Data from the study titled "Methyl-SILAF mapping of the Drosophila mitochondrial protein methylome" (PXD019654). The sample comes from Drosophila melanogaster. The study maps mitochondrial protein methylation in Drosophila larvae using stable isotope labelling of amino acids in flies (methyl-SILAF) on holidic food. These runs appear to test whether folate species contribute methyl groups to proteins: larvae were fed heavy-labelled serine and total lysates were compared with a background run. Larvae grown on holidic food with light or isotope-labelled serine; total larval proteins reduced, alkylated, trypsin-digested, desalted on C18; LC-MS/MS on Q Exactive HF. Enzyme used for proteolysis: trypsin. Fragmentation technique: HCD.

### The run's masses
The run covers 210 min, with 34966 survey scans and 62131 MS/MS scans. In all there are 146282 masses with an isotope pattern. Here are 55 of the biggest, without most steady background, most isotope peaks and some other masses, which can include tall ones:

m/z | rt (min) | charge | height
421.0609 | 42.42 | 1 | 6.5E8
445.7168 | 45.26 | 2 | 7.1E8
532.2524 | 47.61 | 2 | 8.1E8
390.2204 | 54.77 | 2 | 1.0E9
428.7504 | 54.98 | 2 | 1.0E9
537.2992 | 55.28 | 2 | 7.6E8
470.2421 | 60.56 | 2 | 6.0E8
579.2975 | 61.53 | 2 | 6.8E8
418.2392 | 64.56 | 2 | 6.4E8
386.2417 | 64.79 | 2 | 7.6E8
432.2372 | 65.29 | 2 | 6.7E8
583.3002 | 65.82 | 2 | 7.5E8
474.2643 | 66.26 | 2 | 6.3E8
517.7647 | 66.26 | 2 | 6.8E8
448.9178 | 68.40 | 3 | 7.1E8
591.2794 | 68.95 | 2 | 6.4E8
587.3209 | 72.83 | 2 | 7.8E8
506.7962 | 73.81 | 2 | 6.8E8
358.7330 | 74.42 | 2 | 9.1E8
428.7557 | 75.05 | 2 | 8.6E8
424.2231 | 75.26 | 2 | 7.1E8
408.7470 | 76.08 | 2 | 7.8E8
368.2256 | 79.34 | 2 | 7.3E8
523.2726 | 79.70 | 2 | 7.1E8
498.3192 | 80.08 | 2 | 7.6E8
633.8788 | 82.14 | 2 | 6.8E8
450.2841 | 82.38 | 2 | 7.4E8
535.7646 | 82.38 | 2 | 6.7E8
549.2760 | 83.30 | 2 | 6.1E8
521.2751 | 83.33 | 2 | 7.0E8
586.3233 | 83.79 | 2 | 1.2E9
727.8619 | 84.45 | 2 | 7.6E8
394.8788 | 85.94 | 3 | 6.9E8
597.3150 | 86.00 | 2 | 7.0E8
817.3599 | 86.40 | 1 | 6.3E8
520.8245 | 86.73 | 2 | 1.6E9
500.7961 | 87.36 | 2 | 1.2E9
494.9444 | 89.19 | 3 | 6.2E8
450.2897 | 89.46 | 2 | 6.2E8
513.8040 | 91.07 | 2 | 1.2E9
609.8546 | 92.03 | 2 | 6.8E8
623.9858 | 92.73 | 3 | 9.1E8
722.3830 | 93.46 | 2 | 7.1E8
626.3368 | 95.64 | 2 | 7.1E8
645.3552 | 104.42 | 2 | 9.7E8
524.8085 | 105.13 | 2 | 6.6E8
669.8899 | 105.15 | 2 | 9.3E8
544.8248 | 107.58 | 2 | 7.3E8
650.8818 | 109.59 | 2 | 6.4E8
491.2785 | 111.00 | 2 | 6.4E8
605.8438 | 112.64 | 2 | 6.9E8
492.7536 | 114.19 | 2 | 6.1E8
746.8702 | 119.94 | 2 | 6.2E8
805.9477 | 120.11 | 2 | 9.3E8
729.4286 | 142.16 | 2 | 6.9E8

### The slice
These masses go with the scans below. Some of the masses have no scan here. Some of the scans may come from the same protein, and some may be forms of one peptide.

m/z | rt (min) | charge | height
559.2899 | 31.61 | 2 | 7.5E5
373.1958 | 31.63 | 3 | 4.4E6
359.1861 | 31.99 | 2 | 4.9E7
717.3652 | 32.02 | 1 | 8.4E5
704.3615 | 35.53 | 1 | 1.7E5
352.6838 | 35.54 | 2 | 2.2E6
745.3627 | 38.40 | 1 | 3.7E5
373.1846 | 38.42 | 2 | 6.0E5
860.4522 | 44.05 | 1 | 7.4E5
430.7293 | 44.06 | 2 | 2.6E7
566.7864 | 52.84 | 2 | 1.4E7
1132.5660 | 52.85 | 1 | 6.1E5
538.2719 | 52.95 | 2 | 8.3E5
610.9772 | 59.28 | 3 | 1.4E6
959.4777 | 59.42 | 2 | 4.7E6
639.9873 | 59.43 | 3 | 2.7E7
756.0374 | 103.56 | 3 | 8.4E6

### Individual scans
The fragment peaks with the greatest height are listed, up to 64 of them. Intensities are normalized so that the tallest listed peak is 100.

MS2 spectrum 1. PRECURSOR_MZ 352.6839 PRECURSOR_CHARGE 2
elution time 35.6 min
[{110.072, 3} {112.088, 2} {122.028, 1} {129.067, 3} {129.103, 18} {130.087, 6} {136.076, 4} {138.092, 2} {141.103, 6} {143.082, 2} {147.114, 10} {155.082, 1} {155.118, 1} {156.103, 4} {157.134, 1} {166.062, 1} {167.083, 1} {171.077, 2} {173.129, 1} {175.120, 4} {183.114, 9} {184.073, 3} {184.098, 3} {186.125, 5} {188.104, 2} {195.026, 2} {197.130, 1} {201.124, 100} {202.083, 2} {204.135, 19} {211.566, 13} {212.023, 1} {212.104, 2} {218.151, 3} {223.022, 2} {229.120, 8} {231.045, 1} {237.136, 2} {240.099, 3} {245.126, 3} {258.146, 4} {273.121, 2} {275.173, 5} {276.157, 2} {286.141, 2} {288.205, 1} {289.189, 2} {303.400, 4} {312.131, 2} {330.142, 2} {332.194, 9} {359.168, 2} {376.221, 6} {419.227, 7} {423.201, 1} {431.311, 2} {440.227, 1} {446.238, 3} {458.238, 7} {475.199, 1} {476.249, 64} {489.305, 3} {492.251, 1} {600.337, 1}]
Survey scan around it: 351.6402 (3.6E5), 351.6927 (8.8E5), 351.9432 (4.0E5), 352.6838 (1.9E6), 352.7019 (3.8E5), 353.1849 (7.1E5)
Matched peaks:
ion	m/z
y1 +K	147.11
y2 +G	204.14
y3 +A	275.17
y4 +G	332.19
y5 +S	419.23
y6 +G	476.25
b2 +DL	229.12
b3 +G	286.14
y1-H2O	129.10
y1-NH3	130.09
y2-H2O	186.13
y6-H2O	458.24
a2	201.12
a3	258.15
int. GA	129.07
int. GSG-H2O	184.07
int. GSG	202.08
int. GSGA	273.12
Peptide matches: {"DLGSGAGK": "very strong, 99%"}

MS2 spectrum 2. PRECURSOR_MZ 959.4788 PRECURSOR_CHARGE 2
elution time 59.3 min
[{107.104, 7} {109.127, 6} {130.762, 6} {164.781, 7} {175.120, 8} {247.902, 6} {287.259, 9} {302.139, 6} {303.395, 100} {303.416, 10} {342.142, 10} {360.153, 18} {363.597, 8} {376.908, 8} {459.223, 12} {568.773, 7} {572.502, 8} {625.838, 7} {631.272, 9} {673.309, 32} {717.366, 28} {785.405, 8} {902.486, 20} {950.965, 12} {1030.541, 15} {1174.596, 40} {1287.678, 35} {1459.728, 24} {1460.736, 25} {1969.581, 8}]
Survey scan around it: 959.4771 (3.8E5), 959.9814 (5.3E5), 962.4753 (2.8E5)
Matched peaks:
ion	m/z
y1 +R	175.12
y9	717.37
y11 +GK	902.49
y13 +GA	1030.54
y15 +GS	1174.60
y16 +L	1287.68
y18 +GD	1459.73
b4	360.15
b5 +V	459.22
b7 +GD	631.27
b4-H2O	342.14
p-NH3^2	950.97
y18 iso1	1460.74
Peptide matches: {"SGSQVGDLGSGAGKGGGGGGSIR": "strong, 90%"}

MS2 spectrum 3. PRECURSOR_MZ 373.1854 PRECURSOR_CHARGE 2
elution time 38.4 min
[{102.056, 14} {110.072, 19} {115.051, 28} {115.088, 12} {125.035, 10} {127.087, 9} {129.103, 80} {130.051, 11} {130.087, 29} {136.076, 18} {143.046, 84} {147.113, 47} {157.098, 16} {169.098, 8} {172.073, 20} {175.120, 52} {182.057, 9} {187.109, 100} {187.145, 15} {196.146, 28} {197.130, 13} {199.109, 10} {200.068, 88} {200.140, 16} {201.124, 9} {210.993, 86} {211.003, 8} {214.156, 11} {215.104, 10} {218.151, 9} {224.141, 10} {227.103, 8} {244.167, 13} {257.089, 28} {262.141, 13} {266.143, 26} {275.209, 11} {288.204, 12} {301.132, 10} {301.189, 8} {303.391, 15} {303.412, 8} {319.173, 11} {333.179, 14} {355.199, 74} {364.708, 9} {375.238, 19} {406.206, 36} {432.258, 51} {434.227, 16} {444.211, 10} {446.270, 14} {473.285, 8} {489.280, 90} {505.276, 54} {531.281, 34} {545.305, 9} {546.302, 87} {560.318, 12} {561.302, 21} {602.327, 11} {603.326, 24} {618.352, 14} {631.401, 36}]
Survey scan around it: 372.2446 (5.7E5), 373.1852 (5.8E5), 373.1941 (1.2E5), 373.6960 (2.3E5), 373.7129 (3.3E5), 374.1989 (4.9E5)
Matched peaks:
ion	m/z
y1 +R	175.12
y2 +I	288.20
y3 +S	375.24
y4 +G	432.26
y5 +G	489.28
y6 +G	546.30
y7 +G	603.33
b2 +[Formyl]-GG	143.05
b3 +G	200.07
b4 +G	257.09
b2-H2O	125.04
b3-H2O	182.06
a2	115.05
a3	172.07
Peptide matches: {"[Formyl]-GGGGGGSIR": "strong, 90%"}

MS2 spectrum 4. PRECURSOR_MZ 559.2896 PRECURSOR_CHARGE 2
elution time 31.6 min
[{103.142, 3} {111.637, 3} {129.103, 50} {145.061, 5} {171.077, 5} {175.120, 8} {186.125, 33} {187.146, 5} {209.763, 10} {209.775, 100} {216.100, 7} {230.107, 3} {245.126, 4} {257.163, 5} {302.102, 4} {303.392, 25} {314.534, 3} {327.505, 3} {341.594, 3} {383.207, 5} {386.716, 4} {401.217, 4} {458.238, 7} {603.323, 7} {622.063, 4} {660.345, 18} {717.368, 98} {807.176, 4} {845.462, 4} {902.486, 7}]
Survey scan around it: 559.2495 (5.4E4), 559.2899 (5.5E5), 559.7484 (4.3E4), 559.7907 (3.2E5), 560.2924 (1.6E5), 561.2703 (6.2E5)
Against scan 2, this peptide measures about 800.38 Da lighter. Recurring here: that scan's y1, y9 and y11.
Matched peaks:
ion	m/z
y1 +R	175.12
y7	603.32
y8 +G	660.35
y9 +G	717.37
y10 +K	845.46
y11 +G	902.49
b2 +SG	145.06
b3 +A	216.10
b5 +GK	401.22
b6 +G	458.24
b5-H2O	383.21
int. AGK	257.16
Peptide matches: {"SGAGKGGGGGGSIR": "very strong, 99%"}

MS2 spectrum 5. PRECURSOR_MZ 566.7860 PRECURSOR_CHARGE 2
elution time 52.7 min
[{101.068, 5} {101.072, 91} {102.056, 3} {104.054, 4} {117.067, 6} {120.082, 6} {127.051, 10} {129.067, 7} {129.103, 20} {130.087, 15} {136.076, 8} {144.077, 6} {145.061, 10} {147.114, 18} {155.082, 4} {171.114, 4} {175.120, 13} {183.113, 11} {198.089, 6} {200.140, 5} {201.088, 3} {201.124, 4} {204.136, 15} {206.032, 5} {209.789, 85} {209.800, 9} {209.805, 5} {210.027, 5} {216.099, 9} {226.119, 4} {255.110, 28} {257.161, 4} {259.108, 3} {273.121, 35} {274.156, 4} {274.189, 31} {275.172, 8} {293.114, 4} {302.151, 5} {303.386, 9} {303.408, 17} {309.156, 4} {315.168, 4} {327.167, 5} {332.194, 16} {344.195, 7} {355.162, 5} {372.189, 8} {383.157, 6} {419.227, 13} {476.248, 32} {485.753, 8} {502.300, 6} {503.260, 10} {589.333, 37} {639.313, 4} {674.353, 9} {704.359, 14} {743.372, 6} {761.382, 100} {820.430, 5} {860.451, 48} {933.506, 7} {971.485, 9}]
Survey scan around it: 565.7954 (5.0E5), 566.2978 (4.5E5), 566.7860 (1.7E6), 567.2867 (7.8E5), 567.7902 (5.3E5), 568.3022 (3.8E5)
Against scan 1, this peptide measures about 428.20 Da heavier. Shared peaks include that scan's y1, y2, y3, y4, y5 and y6.
Matched peaks:
ion	m/z
y1 +K	147.11
y2 +G	204.14
y3 +A	275.17
y4 +G	332.19
y5 +S	419.23
y6 +G	476.25
y7 +L	589.33
y8 +D	704.36
y9 +G	761.38
y10 +V	860.45
b2 +GS	145.06
b3 +Q	273.12
b4 +V	372.19
y1-H2O	129.10
y1-NH3	130.09
y3-H2O	257.16
y4-NH3	315.17
y9-H2O	743.37
y11-NH3	971.49
y11-H2O^2	485.75
b2-H2O	127.05
b3-H2O	255.11
b4-NH3	355.16
b7-H2O	639.31
a2	117.07
a4	344.20
int. GA	129.07
int. LG	171.11
int. SQ-H2O	198.09
int. SQ	216.10
Q immonium	101.07
Peptide matches: {"GSQVGDLGSGAGK": "very strong, 99%"}

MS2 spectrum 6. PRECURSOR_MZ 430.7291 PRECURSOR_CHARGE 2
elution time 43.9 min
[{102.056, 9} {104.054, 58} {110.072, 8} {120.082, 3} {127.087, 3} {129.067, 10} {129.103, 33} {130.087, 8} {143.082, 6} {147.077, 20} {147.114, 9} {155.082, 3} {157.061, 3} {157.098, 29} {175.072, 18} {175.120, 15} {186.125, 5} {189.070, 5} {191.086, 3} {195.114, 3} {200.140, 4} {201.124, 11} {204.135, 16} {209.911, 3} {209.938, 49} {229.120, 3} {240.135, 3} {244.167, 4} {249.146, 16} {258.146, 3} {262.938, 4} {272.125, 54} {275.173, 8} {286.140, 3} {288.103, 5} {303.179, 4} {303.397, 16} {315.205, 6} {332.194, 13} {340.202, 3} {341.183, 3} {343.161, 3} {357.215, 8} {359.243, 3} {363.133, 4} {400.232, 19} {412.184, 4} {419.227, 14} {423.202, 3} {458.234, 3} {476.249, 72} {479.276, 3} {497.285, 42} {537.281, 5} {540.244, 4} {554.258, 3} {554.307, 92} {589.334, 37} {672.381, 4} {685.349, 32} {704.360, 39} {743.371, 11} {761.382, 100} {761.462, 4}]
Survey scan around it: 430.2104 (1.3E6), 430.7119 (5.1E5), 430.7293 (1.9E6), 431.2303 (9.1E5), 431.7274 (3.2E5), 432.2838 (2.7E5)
Relative to scan 1, the neutral mass is about 156.09 Da heavier. The peaks in common include scan 1's y1, y2, y3, y4, y5 and y6.
Matched peaks:
ion	m/z
y1 +K	147.11
y2 +G	204.14
y3 +A	275.17
y4 +G	332.19
y5 +S	419.23
y6 +G	476.25
y7 +L	589.33
y8 +D	704.36
y9 +G	761.38
b2 +VG	157.10
b3 +D	272.13
y1-NH3	130.09
y2-H2O	186.13
y3-NH3	258.15
y6-H2O	458.23
y9-H2O	743.37
a2	129.10
int. GA	129.07
int. DL-CO	201.12
int. DL	229.12
int. GDL	286.14
int. GDLG	343.16
Peptide matches: {"VGDLGSGAGK": "very strong, 99%"}

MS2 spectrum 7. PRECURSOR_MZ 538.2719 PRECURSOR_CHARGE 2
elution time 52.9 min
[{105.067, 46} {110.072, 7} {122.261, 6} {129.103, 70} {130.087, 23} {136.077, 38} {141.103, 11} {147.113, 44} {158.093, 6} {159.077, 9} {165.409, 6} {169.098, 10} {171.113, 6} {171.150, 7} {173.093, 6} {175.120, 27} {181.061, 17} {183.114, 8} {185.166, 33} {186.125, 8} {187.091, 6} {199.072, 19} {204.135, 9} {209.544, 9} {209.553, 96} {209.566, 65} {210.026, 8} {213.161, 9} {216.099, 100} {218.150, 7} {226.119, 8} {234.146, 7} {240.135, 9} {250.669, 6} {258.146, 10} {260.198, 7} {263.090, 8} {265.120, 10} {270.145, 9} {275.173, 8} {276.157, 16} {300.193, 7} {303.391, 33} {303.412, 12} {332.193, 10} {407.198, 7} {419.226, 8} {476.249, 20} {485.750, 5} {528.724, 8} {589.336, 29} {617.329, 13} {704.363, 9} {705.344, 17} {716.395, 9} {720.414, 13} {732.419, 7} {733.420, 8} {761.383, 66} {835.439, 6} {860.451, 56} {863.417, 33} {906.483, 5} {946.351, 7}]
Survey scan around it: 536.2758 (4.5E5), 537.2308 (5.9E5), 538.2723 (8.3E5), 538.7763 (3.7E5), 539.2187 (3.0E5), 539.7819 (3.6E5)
Compared with scan 5, the neutral mass is about 57.03 Da lighter. The peaks in common include scan 5's y3, y4, y5, y6, y7, y8, y9 and y10. Shifted by that mass: scan 5's b3 to 216.10 (b2 here).
Matched peaks:
ion	m/z
y1 +K	147.11
y2 +G	204.14
y3 +A	275.17
y4 +G	332.19
y5 +S	419.23
y6 +G	476.25
y7 +L	589.34
y8 +D	704.36
y9 +G	761.38
y10 +V	860.45
b2 +SQ	216.10
y1-H2O	129.10
y1-NH3	130.09
y2-H2O	186.13
y3-NH3	258.15
y11-H2O^2	485.75
b2-NH3	199.07
Peptide matches: {"SQVGDLGSGAGK": "strong, 90%"}

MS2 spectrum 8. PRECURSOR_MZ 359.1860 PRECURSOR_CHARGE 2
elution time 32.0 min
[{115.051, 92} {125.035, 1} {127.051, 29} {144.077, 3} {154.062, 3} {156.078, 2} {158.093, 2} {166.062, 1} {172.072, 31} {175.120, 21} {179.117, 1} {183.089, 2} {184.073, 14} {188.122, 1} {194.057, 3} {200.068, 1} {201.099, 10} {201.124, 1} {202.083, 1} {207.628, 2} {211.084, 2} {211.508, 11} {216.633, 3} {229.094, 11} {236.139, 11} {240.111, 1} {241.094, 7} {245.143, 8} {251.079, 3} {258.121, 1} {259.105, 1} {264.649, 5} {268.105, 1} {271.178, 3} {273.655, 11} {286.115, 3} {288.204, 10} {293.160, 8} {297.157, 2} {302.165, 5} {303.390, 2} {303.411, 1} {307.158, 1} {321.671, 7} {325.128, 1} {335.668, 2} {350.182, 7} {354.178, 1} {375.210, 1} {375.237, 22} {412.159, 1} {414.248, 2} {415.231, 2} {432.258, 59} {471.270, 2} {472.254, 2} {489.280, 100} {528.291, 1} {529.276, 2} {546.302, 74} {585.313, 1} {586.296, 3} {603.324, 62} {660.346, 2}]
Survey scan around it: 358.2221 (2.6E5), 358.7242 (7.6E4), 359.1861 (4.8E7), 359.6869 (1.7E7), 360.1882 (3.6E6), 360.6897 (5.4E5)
Relative to scan 3, the neutral mass is about 28.00 Da lighter. Recurring here: that scan's y1, y2, y3, y4, y5, y6 and y7. Shifted by that mass: that scan's b2 to 115.05, b3 to 172.07, b4 to 229.09.
Matched peaks:
ion	m/z
y1 +R	175.12
y2 +I	288.20
y3 +S	375.24
y4 +G	432.26
y4^2	216.63
y5 +G	489.28
y5^2	245.14
y6 +G	546.30
y6^2	273.66
y7 +G	603.32
y7^2	302.17
y8 +G	660.35
b2 +GG	115.05
b3 +G	172.07
b4 +G	229.09
b5 +G	286.12
y1-NH3	158.09
y2-NH3	271.18
y4-H2O	414.25
y4-NH3	415.23
y4-H2O^2	207.63
y5-H2O	471.27
y5-NH3	472.25
y5-H2O^2	236.14
y6-H2O	528.29
y6-NH3	529.28
y6-H2O^2	264.65
y7-H2O	585.31
y7-NH3	586.30
y7-H2O^2	293.16
y8-H2O^2	321.67
b3-H2O	154.06
b4-H2O	211.08
b5-H2O	268.11
b6-H2O	325.13
b7-H2O	412.16
a3	144.08
a4	201.10
a5	258.12
p-H2O^2	350.18
int. GGS-H2O	184.07
int. SI	201.12
int. GGS	202.08
int. GGGS	259.11
Peptide matches: {"GGGGGGSIR": "very strong, 99%"}

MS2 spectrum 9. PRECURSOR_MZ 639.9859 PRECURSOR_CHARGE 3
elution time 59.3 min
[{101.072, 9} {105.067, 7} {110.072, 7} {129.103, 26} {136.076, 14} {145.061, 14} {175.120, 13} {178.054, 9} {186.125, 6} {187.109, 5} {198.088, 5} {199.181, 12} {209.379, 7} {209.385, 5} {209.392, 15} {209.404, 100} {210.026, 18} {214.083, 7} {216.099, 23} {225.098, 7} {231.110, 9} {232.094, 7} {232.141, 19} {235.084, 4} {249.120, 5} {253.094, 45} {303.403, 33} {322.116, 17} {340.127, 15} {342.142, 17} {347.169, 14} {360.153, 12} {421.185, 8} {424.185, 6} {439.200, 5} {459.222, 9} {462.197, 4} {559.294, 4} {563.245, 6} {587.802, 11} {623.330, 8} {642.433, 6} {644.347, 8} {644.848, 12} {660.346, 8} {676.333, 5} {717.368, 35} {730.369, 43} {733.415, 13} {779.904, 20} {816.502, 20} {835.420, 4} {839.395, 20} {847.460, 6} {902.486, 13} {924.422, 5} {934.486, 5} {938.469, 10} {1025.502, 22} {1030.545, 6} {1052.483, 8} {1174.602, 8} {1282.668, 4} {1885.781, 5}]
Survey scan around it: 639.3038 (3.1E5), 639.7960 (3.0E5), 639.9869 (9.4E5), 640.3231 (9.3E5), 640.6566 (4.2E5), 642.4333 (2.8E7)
Same neutral mass as scan 2, in a different charge state and at about the same time. Shared peaks include that scan's b4, b5, y1, y9, y11, y13 and y15.
Matched peaks:
ion	m/z
y1 +R	175.12
y8	660.35
y9 +G	717.37
y11 +GK	902.49
y13 +GA	1030.55
y14^2 +S	559.29
y15 +G	1174.60
y15^2	587.80
y16^2 +L	644.35
y18^2 +GD	730.37
y19^2 +V	779.90
b2 +SG	145.06
b3 +S	232.09
b4 +Q	360.15
b5 +V	459.22
y20-NH3^2	835.42
b3-H2O	214.08
b4-H2O	342.14
int. SGA-H2O	198.09
int. SGA	216.10
Q immonium	101.07
y16^2 iso1	644.85
Peptide matches: {"SGSQVGDLGSGAGKGGGGGGSIR": "very strong, 99%"}

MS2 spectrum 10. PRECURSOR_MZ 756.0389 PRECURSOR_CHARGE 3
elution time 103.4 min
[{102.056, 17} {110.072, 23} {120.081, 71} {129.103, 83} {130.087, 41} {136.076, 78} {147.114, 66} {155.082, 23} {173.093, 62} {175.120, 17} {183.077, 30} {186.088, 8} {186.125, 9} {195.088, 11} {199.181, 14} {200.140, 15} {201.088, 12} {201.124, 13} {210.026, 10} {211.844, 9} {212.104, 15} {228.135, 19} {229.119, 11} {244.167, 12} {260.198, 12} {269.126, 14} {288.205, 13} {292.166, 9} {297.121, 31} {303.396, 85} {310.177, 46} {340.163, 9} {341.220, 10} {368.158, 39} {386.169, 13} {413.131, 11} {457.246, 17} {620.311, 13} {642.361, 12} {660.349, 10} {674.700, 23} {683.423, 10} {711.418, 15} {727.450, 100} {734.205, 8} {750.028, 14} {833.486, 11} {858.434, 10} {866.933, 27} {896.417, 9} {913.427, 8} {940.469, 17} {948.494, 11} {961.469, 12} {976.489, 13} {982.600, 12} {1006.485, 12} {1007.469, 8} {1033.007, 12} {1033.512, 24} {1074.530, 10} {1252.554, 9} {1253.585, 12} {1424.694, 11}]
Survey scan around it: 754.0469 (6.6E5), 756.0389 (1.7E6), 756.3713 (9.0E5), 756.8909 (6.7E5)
Matched peaks:
ion	m/z
y1 +K	147.11
y2 +Y	310.18
y3 +F	457.25
y4 +Y	620.31
y14^2	866.93
y15^2 +F	940.47
y18^2 +GGA	1033.01
b2 +EA	201.09
b5 +GGA	386.17
y1-H2O	129.10
y1-NH3	130.09
y2-H2O	292.17
b2-H2O	183.08
b4-H2O	297.12
b5-H2O	368.16
b17-NH3^2	896.42
a1	102.06
a2	173.09
p-NH3^3	750.03
int. AGG	186.09
int. GK	186.13
F immonium	120.08
Y immonium	136.08
y18^2 iso1	1033.51
Peptide matches: {"EAGGAFGKLEAAREEEYFYK picked at isotope +1": "strong, 90%"}

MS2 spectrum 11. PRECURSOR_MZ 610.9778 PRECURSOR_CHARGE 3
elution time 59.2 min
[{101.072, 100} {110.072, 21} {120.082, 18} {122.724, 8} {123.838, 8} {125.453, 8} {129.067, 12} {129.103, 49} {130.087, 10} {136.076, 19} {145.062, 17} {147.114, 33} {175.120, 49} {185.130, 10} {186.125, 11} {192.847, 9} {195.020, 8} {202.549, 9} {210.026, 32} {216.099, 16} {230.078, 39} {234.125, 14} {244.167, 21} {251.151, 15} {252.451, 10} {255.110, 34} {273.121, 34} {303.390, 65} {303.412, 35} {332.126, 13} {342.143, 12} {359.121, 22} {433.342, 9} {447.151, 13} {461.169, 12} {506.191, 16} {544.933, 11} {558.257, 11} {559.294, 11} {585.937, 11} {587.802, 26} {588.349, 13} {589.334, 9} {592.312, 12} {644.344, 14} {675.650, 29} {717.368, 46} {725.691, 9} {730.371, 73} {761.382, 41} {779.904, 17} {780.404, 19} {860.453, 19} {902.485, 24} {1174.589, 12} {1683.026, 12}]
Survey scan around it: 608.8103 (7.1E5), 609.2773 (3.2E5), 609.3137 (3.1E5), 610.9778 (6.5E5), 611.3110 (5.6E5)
Relative to scan 9, this peptide measures about 87.02 Da lighter. Shared peaks include that scan's y9, y11, y14^2, y15, y15^2, y16^2, y18^2 and y19^2. Moved by the same mass: scan 9's b4 to 273.12 (b3 here).
Matched peaks:
ion	m/z
y1 +R	175.12
y9	717.37
y11 +GK	902.49
y14^2 +SGA	559.29
y15 +G	1174.59
y15^2	587.80
y16^2 +L	644.34
y18^2 +GD	730.37
y19^2 +V	779.90
b2 +GS	145.06
b3 +Q	273.12
b3-H2O	255.11
int. SGA	216.10
Q immonium	101.07
y19^2 iso1	780.40
Peptide matches: {"GSQVGDLGSGAGKGGGGGGSIR": "strong, 90%"}

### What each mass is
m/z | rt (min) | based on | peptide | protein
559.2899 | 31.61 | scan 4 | SGAGKGGGGGGSIR | ATP synthase F1 subunit epsilon (Q0E8X8)
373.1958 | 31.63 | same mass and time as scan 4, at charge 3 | SGAGKGGGGGGSIR | ATP synthase F1 subunit epsilon (Q0E8X8)
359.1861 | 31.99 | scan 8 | GGGGGGSIR | ATP synthase F1 subunit epsilon (Q0E8X8)
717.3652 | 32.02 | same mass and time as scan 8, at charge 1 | GGGGGGSIR | ATP synthase F1 subunit epsilon (Q0E8X8)
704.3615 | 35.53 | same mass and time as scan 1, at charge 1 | DLGSGAGK | ATP synthase F1 subunit epsilon (Q0E8X8)
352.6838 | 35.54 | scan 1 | DLGSGAGK | ATP synthase F1 subunit epsilon (Q0E8X8)
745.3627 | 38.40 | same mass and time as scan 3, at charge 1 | [Formyl]-GGGGGGSIR | ATP synthase F1 subunit epsilon (Q0E8X8)
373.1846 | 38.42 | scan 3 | [Formyl]-GGGGGGSIR | ATP synthase F1 subunit epsilon (Q0E8X8)
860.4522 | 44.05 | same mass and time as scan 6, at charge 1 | VGDLGSGAGK | ATP synthase F1 subunit epsilon (Q0E8X8)
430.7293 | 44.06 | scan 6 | VGDLGSGAGK | ATP synthase F1 subunit epsilon (Q0E8X8)
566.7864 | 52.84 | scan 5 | GSQVGDLGSGAGK | ATP synthase F1 subunit epsilon (Q0E8X8)
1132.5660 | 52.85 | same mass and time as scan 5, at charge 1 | GSQVGDLGSGAGK | ATP synthase F1 subunit epsilon (Q0E8X8)
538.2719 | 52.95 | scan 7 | SQVGDLGSGAGK | ATP synthase F1 subunit epsilon (Q0E8X8)
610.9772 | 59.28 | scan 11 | GSQVGDLGSGAGKGGGGGGSIR | ATP synthase F1 subunit epsilon (Q0E8X8)
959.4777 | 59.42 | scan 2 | SGSQVGDLGSGAGKGGGGGGSIR | ATP synthase F1 subunit epsilon (Q0E8X8)
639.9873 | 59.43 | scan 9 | SGSQVGDLGSGAGKGGGGGGSIR | ATP synthase F1 subunit epsilon (Q0E8X8)
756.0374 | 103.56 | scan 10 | EAGGAFGKLEAAREEEYFYK picked at isotope +1 | ATP synthase F1 subunit epsilon (Q0E8X8)

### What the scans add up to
- Scans 1, 2, 3, 4, 5, 6, 7, 8, 9, 10 and 11: 9 peptides of ATP synthase F1 subunit epsilon (BcDNA:RE33866, Q0E8X8). These scans cover residues 22-64 of its 107 residues.